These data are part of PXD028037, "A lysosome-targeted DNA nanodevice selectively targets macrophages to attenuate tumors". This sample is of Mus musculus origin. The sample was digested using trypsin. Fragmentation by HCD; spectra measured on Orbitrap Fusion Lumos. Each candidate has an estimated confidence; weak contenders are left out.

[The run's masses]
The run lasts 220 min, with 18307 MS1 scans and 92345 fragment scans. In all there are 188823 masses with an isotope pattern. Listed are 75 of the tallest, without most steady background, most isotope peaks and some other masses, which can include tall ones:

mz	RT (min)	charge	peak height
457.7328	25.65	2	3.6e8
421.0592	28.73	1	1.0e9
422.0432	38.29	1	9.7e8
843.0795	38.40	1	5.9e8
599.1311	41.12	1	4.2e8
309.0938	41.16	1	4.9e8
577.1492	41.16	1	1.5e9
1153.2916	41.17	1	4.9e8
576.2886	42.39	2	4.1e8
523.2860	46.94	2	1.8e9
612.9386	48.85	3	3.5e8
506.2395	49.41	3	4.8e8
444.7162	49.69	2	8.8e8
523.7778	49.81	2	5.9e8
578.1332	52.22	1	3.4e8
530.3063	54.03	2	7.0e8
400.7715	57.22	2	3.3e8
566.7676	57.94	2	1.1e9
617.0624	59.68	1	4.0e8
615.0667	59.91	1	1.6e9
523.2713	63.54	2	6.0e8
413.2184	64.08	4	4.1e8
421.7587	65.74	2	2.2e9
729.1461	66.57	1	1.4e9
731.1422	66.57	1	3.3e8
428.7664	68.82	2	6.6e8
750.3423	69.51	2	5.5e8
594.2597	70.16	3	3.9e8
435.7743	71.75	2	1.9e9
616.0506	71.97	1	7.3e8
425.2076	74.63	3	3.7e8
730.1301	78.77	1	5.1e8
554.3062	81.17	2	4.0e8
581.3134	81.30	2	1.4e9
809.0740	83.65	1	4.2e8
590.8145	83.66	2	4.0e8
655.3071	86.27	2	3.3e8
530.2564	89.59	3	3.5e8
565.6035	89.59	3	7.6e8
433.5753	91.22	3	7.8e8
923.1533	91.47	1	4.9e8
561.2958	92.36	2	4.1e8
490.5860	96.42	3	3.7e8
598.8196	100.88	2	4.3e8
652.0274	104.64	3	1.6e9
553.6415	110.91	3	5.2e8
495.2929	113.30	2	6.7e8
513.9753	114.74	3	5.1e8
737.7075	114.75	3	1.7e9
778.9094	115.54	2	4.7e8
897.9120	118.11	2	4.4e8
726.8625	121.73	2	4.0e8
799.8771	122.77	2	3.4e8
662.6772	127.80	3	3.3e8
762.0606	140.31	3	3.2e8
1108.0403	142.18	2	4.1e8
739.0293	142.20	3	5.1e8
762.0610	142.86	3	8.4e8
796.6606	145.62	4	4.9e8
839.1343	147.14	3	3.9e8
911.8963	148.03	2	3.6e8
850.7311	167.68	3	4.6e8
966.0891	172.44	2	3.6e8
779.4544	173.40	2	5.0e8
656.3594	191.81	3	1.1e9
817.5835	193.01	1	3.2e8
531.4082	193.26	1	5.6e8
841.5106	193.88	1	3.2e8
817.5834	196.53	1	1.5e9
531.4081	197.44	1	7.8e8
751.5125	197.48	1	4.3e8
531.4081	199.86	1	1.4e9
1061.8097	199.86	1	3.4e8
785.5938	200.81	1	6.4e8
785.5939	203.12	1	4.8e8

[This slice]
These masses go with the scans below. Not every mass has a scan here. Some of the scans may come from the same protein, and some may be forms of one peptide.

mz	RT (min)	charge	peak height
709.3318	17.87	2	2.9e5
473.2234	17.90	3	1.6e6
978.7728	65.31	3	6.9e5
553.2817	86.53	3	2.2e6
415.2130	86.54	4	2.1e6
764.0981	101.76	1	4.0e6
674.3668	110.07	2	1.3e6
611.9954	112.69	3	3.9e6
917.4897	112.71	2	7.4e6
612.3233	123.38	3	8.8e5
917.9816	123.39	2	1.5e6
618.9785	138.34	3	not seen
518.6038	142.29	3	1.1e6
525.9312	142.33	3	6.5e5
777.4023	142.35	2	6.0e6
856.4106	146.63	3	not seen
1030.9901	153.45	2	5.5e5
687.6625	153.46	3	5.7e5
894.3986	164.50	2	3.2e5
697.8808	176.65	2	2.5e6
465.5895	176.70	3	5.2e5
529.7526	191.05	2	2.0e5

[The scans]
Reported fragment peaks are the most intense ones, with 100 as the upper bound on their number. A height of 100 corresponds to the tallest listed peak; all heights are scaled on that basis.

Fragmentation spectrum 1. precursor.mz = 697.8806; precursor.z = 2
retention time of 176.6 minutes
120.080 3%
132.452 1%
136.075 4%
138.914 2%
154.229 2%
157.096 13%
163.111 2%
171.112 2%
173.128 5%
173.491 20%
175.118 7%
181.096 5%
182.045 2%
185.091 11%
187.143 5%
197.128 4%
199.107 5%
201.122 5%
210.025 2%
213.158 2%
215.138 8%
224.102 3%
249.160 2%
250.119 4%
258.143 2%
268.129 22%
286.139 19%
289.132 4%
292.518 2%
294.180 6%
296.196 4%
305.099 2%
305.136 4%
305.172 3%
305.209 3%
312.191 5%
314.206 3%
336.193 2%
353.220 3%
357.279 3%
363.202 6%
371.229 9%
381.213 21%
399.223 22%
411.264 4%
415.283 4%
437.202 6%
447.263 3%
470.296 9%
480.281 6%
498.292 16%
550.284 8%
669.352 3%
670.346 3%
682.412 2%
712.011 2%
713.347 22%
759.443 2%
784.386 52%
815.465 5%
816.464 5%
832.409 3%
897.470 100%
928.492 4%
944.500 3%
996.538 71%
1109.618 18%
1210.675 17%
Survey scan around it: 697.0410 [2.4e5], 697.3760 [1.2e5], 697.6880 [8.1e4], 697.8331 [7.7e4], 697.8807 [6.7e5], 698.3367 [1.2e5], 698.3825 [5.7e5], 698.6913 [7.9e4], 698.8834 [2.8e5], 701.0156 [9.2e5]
Fragment assignments:
175.118: y1
437.202: y3
550.284: y4
713.347: y5
784.386: y6
897.470: y7
996.538: y8
1109.618: y9
1210.675: y10
185.091: b2
286.139: b3
399.223: b4
498.292: b5
682.412: b7
289.132: y2-NH3
268.129: b3-H2O
381.213: b4-H2O
480.281: b5-H2O
157.096: a2
258.143: a3
371.229: a4
470.296: a5
171.112: internal-PT-CO
181.096: internal-PT-H2O
187.143: internal-TL-CO
197.128: internal-TL-H2O
199.107: internal-PT
213.158: internal-LV
215.138: internal-TL
294.180: internal-PTL-H2O
296.196: internal-TLV-H2O
312.191: internal-PTL
314.206: internal-TLV
447.263: internal-VIAY
136.075: immonium Y
Peptide: SPTLVIAYLMMR
Probability: 99%
Protein: Dual specificity protein phosphatase 3 (Dusp3, Q9D7X3)

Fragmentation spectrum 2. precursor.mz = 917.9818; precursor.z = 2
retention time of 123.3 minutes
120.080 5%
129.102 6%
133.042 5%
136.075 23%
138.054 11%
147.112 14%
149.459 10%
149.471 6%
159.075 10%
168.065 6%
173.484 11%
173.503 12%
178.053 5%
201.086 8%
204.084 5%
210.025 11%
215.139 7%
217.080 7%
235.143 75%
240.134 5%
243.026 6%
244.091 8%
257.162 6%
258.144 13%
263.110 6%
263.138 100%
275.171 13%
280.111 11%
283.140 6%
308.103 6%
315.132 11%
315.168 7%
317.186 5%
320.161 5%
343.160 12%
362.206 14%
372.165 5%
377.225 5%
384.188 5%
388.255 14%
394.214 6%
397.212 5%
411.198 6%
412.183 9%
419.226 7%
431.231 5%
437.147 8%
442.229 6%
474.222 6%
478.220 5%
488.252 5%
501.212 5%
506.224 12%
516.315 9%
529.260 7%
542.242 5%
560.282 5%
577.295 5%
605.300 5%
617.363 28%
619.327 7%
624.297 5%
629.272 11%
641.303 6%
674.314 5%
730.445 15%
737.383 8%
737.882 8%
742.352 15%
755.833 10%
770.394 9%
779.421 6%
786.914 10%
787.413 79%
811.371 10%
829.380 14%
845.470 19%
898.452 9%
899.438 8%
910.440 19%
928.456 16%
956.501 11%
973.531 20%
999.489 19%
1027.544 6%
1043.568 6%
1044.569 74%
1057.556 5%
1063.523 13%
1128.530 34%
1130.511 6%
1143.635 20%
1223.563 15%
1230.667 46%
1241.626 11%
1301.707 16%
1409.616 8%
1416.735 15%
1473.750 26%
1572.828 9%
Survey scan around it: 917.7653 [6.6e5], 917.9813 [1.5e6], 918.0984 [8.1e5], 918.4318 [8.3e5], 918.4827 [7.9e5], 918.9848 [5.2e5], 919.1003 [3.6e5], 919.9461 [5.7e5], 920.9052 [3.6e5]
Fragment assignments:
147.112: y1
275.171: y2
388.255: y3
516.315: y4
617.363: y5
730.445: y6
845.470: y7
973.531: y8
1044.569: y9
1143.635: y10
1230.667: y11
1301.707: y12
1416.735: y13
1473.750: y14
737.383: y14²⁺
1572.828: y15
786.914: y15²⁺
263.138: b2
362.206: b3
419.226: b4
605.300: b6
129.102: y1-H2O
257.162: y2-H2O
258.144: y2-NH3
956.501: y8-NH3
1027.544: y9-NH3
674.314: b7-H2O
235.143: a2
577.295: a6
159.075: internal-AS
215.139: internal-IT
244.091: internal-QD
315.132: internal-AQD
320.161: internal-YVG
343.160: internal-VGN(+0.98)A
136.075: immonium Y
737.882: y14²⁺ iso1
Peptide: VYVGN(+0.98)ASVAQDITQLQK
Probability: 99%
Protein: Dual specificity protein phosphatase 3 (Dusp3, Q9D7X3)

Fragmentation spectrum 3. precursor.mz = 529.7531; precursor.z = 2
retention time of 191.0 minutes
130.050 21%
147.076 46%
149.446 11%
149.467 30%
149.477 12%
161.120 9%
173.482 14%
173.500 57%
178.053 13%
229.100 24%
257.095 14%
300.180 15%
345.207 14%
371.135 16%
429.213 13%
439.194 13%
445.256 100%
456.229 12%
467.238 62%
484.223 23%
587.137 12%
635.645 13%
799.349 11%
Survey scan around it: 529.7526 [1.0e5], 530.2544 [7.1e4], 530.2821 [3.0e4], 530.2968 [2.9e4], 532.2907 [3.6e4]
Fragment assignments:
147.076: y1
257.095: b2
371.135: b3
484.223: b4
799.349: b6
130.050: y1-NH3
429.213: y3-NH3
229.100: a2
456.229: a4
Peptide: C(+39.99)LNIEWIQ
Probability: 75%
Other possibilities: anything else - 25%
Protein: Prolyl endopeptidase (Prep, Q9QUR6), if the peptide is right

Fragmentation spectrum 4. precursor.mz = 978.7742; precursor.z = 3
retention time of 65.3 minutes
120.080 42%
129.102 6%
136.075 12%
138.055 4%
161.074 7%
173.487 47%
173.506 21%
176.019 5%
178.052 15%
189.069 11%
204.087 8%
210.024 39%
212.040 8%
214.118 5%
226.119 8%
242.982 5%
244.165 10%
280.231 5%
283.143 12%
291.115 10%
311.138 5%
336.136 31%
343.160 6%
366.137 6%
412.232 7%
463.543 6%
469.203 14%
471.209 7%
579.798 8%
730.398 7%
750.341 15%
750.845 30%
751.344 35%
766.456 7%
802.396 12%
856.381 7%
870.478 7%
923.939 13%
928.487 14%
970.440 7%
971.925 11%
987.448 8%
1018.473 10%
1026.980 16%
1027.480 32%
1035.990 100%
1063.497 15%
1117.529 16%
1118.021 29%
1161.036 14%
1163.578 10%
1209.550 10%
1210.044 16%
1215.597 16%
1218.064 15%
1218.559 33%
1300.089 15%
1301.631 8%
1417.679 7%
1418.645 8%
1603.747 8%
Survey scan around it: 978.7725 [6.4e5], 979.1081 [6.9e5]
Fragment assignments:
412.232: y3
928.487: y8
579.798: y10²⁺
1215.597: y11
1417.679: y13
987.448: y18²⁺
1035.990: y19²⁺
1117.529: y20²⁺
1161.036: y21²⁺
1218.064: y22²⁺
189.069: b2
336.136: b3
129.102: y1-H2O
1026.980: y19-H2O²⁺
1027.480: y19-NH3²⁺
1209.550: y22-NH3²⁺
161.074: a2
469.203: internal-PQQD
120.080: immonium F
136.075: immonium Y
1118.021: y20²⁺ iso1
1210.044: y22-NH3²⁺ iso1
1218.559: y22²⁺ iso1
Peptide: GMFYNSYPQQDGKSDGTETSTNLHQK via the M+1 peak
Probability: 90%
Protein: Prolyl endopeptidase (Prep, Q9QUR6)

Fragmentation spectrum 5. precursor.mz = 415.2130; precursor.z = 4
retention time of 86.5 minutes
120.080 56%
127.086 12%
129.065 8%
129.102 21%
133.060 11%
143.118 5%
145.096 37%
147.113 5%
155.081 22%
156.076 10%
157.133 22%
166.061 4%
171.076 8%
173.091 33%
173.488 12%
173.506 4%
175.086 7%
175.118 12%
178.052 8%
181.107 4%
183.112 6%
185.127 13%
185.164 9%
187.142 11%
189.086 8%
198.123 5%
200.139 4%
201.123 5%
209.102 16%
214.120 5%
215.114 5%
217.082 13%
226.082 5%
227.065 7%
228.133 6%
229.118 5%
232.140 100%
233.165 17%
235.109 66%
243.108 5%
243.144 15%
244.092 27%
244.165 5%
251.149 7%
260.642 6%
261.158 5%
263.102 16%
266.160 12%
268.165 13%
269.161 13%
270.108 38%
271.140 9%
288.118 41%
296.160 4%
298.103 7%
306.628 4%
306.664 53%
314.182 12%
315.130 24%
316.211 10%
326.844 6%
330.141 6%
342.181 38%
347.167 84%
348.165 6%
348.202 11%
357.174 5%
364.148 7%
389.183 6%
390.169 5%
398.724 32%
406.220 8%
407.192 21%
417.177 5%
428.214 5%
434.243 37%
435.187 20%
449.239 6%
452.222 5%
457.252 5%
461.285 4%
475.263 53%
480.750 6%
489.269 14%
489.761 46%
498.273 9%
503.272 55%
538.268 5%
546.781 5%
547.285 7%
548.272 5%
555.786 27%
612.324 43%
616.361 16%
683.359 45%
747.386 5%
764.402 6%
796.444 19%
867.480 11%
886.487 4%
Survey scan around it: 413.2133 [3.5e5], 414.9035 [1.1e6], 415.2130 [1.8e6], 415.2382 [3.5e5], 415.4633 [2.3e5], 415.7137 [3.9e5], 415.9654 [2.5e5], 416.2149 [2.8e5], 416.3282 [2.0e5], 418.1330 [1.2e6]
Fragment assignments:
175.118: y1
232.140: y2
347.167: y3
475.263: y4
612.324: y5
306.664: y5²⁺
683.359: y6
342.181: y6²⁺
796.444: y7
398.724: y7²⁺
867.480: y8
434.243: y8²⁺
498.273: y9²⁺
555.786: y10²⁺
173.091: b2
288.118: b3
435.187: b4
548.272: b5
215.114: y2-NH3
330.141: y3-NH3
457.252: y4-H2O
489.761: y9-NH3²⁺
546.781: y10-H2O²⁺
155.081: b2-H2O
270.108: b3-H2O
417.177: b4-H2O
145.096: a2
407.192: a4
157.133: internal-AL-CO
181.107: internal-AH-CO
185.127: internal-AL
189.086: internal-TD-CO
201.123: internal-ID-CO
209.102: internal-AH
217.082: internal-TD
229.118: internal-ID
233.165: internal-FI-CO
235.109: internal-DF-CO
244.092: internal-DQ
261.158: internal-FI
263.102: internal-DF
266.160: internal-HK
315.130: internal-DQA
357.174: internal-IDQ
364.148: internal-TDF
428.214: internal-IDQA
452.222: internal-AHKN(+0.98)
120.080: immonium F
Peptide: ATDFIDQALAHKN(+0.98)GR
Probability: 99%
Protein: Dual specificity protein phosphatase 3 (Dusp3, Q9D7X3)

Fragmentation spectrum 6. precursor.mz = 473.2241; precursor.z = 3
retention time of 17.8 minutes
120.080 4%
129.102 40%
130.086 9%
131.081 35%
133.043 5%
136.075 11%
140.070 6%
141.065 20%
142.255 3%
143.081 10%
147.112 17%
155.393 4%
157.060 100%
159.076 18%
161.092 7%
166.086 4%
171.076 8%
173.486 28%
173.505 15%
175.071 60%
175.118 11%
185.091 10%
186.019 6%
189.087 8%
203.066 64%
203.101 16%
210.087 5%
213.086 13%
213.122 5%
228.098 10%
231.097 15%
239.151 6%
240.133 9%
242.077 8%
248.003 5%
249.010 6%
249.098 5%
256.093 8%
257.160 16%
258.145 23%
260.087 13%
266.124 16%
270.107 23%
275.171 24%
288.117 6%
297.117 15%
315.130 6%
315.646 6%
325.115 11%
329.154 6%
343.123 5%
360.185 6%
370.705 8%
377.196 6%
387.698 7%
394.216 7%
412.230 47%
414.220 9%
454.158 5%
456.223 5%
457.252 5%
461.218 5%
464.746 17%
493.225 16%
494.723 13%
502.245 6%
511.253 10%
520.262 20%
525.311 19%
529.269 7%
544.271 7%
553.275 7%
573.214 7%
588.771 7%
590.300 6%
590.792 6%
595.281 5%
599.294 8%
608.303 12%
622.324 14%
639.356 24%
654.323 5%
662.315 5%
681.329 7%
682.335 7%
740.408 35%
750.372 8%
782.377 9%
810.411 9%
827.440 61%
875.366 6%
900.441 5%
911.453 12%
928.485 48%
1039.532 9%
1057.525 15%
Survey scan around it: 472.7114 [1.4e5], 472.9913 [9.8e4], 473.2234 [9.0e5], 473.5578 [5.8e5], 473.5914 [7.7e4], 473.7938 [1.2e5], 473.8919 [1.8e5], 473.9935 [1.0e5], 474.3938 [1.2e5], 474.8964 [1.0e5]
Fragment assignments:
147.112: y1
275.171: y2
412.230: y3
525.311: y4
639.356: y5
740.408: y6
370.705: y6²⁺
827.440: y7
414.220: y7²⁺
928.485: y8
464.746: y8²⁺
1057.525: y9
529.269: y9²⁺
608.303: y11²⁺
203.066: b2
260.087: b3
129.102: y1-H2O
130.086: y1-NH3
257.160: y2-H2O
258.145: y2-NH3
394.216: y3-H2O
622.324: y5-NH3
810.411: y7-NH3
911.453: y8-NH3
520.262: y9-H2O²⁺
599.294: y11-H2O²⁺
242.077: b3-H2O
343.123: b4-H2O
573.214: b6-H2O
175.071: a2
131.081: internal-GT-CO
141.065: internal-GT-H2O
159.076: internal-GT
161.092: internal-TS-CO
171.076: internal-TS-H2O
189.087: internal-TS
203.101: internal-TE-CO
213.086: internal-TE-H2O
231.097: internal-TE
266.124: internal-HQ
270.107: internal-GTE-H2O
288.117: internal-GTE
Peptide: SDGTETSTNLHQK
Probability: 99%
Protein: Prolyl endopeptidase (Prep, Q9QUR6)

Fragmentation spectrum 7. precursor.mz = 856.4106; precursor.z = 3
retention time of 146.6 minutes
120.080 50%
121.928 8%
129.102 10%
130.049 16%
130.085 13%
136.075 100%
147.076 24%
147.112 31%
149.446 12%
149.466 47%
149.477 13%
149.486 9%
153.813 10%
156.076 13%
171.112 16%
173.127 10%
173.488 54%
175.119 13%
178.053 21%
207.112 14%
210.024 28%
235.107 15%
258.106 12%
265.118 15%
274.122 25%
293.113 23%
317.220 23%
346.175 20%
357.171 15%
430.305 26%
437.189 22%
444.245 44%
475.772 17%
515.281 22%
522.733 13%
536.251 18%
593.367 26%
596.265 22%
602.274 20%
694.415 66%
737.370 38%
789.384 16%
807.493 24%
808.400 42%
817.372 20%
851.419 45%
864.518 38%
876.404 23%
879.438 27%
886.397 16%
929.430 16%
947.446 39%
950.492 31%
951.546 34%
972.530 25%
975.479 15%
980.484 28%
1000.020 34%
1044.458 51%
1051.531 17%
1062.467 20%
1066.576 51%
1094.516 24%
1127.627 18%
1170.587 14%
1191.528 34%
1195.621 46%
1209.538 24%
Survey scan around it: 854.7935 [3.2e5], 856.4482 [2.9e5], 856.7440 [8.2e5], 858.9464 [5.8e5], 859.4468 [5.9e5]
Fragment assignments:
147.112: y1
317.220: y3
430.305: y4
593.367: y5
694.415: y6
807.493: y7
864.518: y8
951.546: y9
1066.576: y10
1195.621: y11
235.107: b2
602.274: b5
817.372: b7
1062.467: b10
1209.538: b11
129.102: y1-H2O
130.085: y1-NH3
886.397: b8-H2O
1044.458: b10-H2O
522.733: b10-H2O²⁺
1191.528: b11-H2O
596.265: b11-H2O²⁺
207.112: a2
171.112: internal-GI
265.118: internal-TY
293.113: internal-YE
120.080: immonium F
136.075: immonium Y
Peptide: SFMHVNTSASFYEDSGITYLGIK
Probability: 99%
Protein: Dual specificity protein phosphatase 3 (Dusp3, Q9D7X3)

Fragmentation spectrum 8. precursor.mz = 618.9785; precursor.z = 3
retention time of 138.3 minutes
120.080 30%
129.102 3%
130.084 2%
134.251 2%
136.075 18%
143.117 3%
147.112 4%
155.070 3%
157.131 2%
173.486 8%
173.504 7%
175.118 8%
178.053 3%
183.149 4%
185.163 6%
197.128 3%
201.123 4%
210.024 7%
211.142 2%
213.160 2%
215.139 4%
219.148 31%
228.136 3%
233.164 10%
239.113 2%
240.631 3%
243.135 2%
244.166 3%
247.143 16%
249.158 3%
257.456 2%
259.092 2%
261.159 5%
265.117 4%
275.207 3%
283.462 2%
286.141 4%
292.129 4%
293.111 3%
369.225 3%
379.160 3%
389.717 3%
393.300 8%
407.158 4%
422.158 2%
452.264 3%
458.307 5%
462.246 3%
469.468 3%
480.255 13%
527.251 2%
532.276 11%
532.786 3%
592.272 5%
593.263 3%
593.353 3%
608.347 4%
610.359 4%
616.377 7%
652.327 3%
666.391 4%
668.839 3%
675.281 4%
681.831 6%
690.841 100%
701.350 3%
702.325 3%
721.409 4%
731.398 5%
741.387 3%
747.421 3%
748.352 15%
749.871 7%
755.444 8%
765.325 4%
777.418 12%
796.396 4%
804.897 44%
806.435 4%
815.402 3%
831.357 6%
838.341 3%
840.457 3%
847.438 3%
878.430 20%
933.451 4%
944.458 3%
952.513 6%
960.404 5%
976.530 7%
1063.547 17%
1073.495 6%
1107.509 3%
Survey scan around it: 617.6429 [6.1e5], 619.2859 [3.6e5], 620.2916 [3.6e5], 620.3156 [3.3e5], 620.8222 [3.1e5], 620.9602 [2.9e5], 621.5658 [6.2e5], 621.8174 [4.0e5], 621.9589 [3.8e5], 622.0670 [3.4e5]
Fragment assignments:
175.118: y1
458.307: y4
616.377: y6
731.398: y7
690.841: y13²⁺
748.352: y14²⁺
804.897: y15²⁺
878.430: y16²⁺
247.143: b2
681.831: y13-H2O²⁺
1107.509: b10-NH3
219.148: a2
197.128: internal-TL-H2O
201.123: internal-LS
215.139: internal-TL
233.164: internal-FL-CO
261.159: internal-FL
120.080: immonium F
Peptide: VFLDPNTLSDDGTVALR with a sodium ion in place of a proton (+21.982 Da); the site is not settled
Probability: 90%
Protein: Prolyl endopeptidase (Prep, Q9QUR6)

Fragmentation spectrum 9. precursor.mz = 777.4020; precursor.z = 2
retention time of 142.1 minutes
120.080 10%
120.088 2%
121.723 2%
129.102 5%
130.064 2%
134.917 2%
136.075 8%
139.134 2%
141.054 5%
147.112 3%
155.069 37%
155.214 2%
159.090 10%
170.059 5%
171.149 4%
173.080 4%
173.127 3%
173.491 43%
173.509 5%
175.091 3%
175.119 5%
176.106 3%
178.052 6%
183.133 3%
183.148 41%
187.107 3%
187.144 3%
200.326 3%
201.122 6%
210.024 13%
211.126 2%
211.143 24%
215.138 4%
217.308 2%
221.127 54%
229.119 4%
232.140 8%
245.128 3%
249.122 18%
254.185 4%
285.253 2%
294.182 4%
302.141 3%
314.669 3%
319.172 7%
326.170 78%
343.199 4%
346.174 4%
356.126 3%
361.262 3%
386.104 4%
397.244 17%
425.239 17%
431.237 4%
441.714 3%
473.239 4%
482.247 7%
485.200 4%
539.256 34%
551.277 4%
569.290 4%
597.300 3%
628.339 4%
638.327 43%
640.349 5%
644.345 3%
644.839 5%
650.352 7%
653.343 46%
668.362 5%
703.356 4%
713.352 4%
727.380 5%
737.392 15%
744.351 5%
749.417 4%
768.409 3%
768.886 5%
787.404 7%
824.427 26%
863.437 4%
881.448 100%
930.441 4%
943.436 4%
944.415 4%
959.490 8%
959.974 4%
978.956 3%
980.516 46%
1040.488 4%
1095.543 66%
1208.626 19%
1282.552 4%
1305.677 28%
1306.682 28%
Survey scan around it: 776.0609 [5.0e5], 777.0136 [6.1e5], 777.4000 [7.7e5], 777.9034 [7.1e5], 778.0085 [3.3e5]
Fragment assignments:
175.119: y1
232.140: y2
319.172: y3
539.256: y5
638.327: y6
737.392: y7
824.427: y8
881.448: y9
980.516: y10
1095.543: y11
1208.626: y12
1305.677: y13
653.343: y13²⁺
249.122: b2
346.174: b3
863.437: y9-H2O
482.247: y10-NH3²⁺
221.127: a2
768.886: precursor-NH3²⁺
183.148: internal-PL-CO
187.107: internal-SV
201.122: internal-LD-CO
211.143: internal-PL
229.119: internal-LD
245.128: internal-FP
326.170: internal-PLD
343.199: internal-VGSV
425.239: internal-PLDV
473.239: internal-FPLD
569.290: internal-PLDVGS
120.080: immonium F
136.075: immonium Y
1306.682: y13 iso1
Peptide: TFPLDVGSVVGYSGR
Probability: 99%
Protein: Prolyl endopeptidase (Prep, Q9QUR6)

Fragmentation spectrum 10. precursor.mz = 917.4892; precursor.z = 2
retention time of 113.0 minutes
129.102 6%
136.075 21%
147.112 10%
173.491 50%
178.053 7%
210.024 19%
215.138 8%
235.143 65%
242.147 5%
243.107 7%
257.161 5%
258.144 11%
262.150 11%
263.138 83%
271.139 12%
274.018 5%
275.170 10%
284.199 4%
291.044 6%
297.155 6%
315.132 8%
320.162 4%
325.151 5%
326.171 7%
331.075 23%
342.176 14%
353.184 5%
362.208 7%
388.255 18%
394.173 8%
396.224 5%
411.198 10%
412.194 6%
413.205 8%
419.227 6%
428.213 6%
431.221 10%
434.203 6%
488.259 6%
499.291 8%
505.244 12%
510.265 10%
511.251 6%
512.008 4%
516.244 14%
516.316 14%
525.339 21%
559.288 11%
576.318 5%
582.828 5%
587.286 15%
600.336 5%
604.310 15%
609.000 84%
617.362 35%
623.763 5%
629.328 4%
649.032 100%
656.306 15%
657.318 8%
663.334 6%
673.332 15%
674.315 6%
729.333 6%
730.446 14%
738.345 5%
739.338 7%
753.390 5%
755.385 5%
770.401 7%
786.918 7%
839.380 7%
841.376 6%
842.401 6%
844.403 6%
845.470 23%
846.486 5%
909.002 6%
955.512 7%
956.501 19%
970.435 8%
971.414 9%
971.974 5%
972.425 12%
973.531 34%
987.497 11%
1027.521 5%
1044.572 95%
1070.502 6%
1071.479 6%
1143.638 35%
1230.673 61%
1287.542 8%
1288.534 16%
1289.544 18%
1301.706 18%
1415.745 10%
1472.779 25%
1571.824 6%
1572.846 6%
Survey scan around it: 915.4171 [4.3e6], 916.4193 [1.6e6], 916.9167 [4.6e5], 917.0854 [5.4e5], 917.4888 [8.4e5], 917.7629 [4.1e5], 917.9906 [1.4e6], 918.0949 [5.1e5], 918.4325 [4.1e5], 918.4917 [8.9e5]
Compared with scan 2, the neutral mass is about 0.99 Da lighter. Shared peaks include scan 2's y5, y6, y7, y8, y9, y10, y11 and y12. Shifted by that mass: scan 2's b6 to 604.310, y13 to 1415.745, y14 to 1472.779, y15 to 1571.824.
Fragment assignments:
147.112: y1
275.170: y2
388.255: y3
516.316: y4
617.362: y5
730.446: y6
845.470: y7
973.531: y8
1044.572: y9
1143.638: y10
1230.673: y11
1301.706: y12
1415.745: y13
1472.779: y14
1571.824: y15
263.138: b2
362.208: b3
419.227: b4
604.310: b6
129.102: y1-H2O
257.161: y2-H2O
258.144: y2-NH3
499.291: y4-NH3
600.336: y5-NH3
955.512: y8-H2O
956.501: y8-NH3
516.244: b5-NH3
587.286: b6-NH3
673.332: b7-H2O
674.315: b7-NH3
235.143: a2
576.318: a6
215.138: internal-IT
243.107: internal-GNA
271.139: internal-VGN
315.132: internal-AQD
320.162: internal-YVG
342.176: internal-VGNA
428.213: internal-AQDI
434.203: internal-YVGN
136.075: immonium Y
Peptide: VYVGNASVAQDITQLQK
Probability: 99%
Protein: Dual specificity protein phosphatase 3 (Dusp3, Q9D7X3)

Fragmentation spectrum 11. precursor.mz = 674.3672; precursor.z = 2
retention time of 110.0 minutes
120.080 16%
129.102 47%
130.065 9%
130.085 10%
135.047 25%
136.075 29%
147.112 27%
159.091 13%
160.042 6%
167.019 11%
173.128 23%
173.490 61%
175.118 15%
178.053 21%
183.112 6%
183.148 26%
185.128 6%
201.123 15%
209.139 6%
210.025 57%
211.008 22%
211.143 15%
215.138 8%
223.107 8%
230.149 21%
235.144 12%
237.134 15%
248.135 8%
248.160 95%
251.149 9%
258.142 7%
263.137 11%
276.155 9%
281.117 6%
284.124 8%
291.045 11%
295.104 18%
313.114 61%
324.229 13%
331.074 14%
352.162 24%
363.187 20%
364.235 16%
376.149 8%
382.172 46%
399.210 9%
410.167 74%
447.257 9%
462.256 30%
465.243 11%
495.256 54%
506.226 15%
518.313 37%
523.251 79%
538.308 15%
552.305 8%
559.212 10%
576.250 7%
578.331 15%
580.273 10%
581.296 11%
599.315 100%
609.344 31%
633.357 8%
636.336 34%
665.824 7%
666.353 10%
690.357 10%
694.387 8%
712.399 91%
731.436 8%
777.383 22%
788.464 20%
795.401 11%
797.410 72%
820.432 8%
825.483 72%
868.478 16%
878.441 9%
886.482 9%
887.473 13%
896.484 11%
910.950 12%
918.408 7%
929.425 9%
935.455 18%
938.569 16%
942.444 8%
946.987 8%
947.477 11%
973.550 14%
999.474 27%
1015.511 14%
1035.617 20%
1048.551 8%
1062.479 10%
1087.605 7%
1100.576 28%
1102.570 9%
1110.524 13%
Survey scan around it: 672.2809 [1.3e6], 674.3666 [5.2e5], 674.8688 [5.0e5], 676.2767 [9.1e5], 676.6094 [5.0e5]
Fragment assignments:
147.112: y1
248.160: y2
363.187: y3
462.256: y4
599.315: y5
712.399: y6
825.483: y7
938.569: y8
1035.617: y9
518.313: y9²⁺
313.114: b3
410.167: b4
523.251: b5
636.336: b6
886.482: b8
1100.576: b10
129.102: y1-H2O
130.085: y1-NH3
230.149: y2-H2O
694.387: y6-H2O
295.104: b3-H2O
506.226: b5-NH3
382.172: a4
495.256: a5
183.148: internal-PL-CO
209.139: internal-HV-CO
211.143: internal-PL
237.134: internal-HV
251.149: internal-IH
324.229: internal-PLL
352.162: internal-HVD
364.235: internal-LIH
465.243: internal-IHVD
Peptide: (-17.03)-QSNPLLIHVDTK
Probability: 99%
Protein: Prolyl endopeptidase (Prep, Q9QUR6)

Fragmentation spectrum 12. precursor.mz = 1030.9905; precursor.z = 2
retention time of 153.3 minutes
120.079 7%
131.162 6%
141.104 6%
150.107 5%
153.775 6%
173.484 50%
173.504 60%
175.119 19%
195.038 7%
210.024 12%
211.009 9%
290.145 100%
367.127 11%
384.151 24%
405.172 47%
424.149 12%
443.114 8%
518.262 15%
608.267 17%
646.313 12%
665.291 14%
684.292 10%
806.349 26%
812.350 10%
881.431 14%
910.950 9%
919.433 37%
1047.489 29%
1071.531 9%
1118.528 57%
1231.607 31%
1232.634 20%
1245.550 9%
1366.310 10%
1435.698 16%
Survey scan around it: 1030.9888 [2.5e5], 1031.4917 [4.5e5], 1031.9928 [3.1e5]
Fragment assignments:
175.119: y1
290.145: y2
405.172: y3
518.262: y4
646.313: y5
806.349: y6
919.433: y7
1047.489: y8
1118.528: y9
1231.607: y10
1435.698: y12
608.267: b6-H2O
665.291: b7-H2O
812.350: b8-H2O
384.151: internal-GPND
120.079: immonium F
Peptide: EIGPNDGFLAQLC(+57.02)QLN(+0.98)DR
Probability: 99%
Protein: Dual specificity protein phosphatase 3 (Dusp3, Q9D7X3)

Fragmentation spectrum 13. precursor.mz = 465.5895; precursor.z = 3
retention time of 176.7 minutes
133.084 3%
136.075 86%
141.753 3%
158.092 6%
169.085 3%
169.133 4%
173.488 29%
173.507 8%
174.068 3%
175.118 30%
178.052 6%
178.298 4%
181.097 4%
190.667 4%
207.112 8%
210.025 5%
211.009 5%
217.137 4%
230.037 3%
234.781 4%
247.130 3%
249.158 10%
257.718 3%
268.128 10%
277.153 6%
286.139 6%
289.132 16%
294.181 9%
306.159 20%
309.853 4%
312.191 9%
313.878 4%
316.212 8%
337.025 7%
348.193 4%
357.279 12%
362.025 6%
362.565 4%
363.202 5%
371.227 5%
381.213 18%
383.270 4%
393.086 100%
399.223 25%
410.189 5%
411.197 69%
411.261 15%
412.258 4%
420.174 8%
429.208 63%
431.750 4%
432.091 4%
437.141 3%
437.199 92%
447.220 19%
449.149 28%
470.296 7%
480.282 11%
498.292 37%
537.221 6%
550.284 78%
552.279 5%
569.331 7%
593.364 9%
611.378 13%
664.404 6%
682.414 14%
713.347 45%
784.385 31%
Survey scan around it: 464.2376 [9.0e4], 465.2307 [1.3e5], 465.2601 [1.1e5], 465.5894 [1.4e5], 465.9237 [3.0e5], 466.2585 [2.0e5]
The same neutral mass as scan 1, in a different charge state and at about the same time. The peaks in common include that scan's b4, b5, b7, y1, y3, y4, y5 and y6.
Fragment assignments:
175.118: y1
306.159: y2
437.199: y3
550.284: y4
713.347: y5
784.385: y6
286.139: b3
399.223: b4
498.292: b5
611.378: b6
682.414: b7
158.092: y1-NH3
289.132: y2-NH3
420.174: y3-NH3
268.128: b3-H2O
381.213: b4-H2O
480.282: b5-H2O
593.364: b6-H2O
664.404: b7-H2O
371.227: a4
470.296: a5
249.158: internal-YL-CO
277.153: internal-YL
294.181: internal-PTL-H2O
312.191: internal-PTL
348.193: internal-IAY
411.261: internal-PTLV
136.075: immonium Y
Peptide: SPTLVIAYLMMR
Probability: 99%
Protein: Dual specificity protein phosphatase 3 (Dusp3, Q9D7X3)

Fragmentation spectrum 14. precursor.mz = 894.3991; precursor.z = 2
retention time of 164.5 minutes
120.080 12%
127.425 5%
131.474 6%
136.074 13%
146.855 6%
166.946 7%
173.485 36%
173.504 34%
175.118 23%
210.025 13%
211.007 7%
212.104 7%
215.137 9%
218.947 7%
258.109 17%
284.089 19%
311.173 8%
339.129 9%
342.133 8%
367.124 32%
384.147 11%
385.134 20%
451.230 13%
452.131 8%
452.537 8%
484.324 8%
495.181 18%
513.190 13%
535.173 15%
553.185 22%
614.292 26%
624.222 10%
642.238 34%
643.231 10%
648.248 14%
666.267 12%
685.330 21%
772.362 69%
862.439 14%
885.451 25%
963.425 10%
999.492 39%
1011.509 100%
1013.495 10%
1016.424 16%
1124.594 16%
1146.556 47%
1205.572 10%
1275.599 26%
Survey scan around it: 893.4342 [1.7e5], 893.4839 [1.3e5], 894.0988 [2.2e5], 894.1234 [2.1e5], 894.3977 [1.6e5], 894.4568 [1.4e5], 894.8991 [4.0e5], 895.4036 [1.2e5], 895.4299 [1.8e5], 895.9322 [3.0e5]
Fragment assignments:
175.118: y1
451.230: y3
614.292: y4
685.330: y5
772.362: y6
885.451: y7
999.492: y8
1146.556: y9
1275.599: y10
284.089: b3
385.134: b4
513.190: b5
642.238: b6
1016.424: b9
367.124: b4-H2O
495.181: b5-H2O
624.222: b6-H2O
258.109: internal-QE
120.080: immonium F
136.074: immonium Y
Peptide: AN(-17.03)DTQEFNLSAYFER
Probability: 70%
Other possibilities: anything else - 30%
Protein: Dual specificity protein phosphatase 3 (Dusp3, Q9D7X3), if the peptide is right

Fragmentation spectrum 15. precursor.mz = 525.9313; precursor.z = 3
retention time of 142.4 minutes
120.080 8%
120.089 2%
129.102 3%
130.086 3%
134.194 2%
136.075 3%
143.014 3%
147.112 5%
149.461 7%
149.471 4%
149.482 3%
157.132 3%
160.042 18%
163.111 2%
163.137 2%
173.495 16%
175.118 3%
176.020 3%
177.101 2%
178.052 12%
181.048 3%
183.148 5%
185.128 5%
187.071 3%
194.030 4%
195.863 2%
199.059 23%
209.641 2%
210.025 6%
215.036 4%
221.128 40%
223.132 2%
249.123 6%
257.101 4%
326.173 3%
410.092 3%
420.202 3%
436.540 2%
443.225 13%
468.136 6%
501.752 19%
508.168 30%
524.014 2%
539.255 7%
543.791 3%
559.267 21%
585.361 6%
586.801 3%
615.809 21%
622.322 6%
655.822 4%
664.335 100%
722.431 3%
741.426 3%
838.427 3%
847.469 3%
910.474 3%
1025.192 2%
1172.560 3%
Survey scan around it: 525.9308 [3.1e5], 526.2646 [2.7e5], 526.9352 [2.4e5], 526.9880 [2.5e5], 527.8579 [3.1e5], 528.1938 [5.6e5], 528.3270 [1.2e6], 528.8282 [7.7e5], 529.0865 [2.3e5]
Fragment assignments: nothing assigned
Peptide: none found

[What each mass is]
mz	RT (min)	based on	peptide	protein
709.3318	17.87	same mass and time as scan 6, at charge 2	SDGTETSTNLHQK	Prep
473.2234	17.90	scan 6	SDGTETSTNLHQK	Prep
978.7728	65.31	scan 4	GMFYNSYPQQDGKSDGTETSTNLHQK via the M+1 peak	Prep
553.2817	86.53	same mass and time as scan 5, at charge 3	ATDFIDQALAHKN(+0.98)GR	Dusp3
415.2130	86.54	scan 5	ATDFIDQALAHKN(+0.98)GR	Dusp3
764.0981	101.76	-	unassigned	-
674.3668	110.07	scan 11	(-17.03)-QSNPLLIHVDTK	Prep
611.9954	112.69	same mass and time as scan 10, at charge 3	VYVGNASVAQDITQLQK	Dusp3
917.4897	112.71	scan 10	VYVGNASVAQDITQLQK	Dusp3
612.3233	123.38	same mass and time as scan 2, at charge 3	VYVGN(+0.98)ASVAQDITQLQK	Dusp3
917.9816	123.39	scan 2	VYVGN(+0.98)ASVAQDITQLQK	Dusp3
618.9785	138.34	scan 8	VFLDPNTLSDDGTVALR with a sodium ion in place of a proton (+21.982 Da); the site is not settled	Prep
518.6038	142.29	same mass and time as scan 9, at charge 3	TFPLDVGSVVGYSGR	Prep
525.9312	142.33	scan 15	unassigned	-
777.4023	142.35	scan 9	TFPLDVGSVVGYSGR	Prep
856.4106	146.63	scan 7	SFMHVNTSASFYEDSGITYLGIK	Dusp3
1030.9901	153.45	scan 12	EIGPNDGFLAQLC(+57.02)QLN(+0.98)DR	Dusp3
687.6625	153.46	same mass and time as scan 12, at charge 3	EIGPNDGFLAQLC(+57.02)QLN(+0.98)DR	Dusp3
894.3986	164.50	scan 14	AN(-17.03)DTQEFNLSAYFER (uncertain)	Dusp3, if the peptide is right
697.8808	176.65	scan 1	SPTLVIAYLMMR	Dusp3
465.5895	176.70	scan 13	SPTLVIAYLMMR	Dusp3
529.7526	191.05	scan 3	C(+39.99)LNIEWIQ (uncertain)	Prep, if the peptide is right

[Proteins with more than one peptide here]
- Scans 1, 2, 5, 7, 10, 12 and 13: 5 peptides of Dual specificity protein phosphatase 3 (Dusp3, Q9D7X3). These scans cover residues 37-53, 67-89, 105-119, 131-142 and 159-176 of its 185 residues. Scan 14 may belong here too.
- Scans 4, 6, 8, 9 and 11: 5 peptides of Prolyl endopeptidase (Prep, Q9QUR6). These scans cover residues 112-128, 184-209, 374-388 and 666-677 of its 710 residues. Scan 3 may belong here too.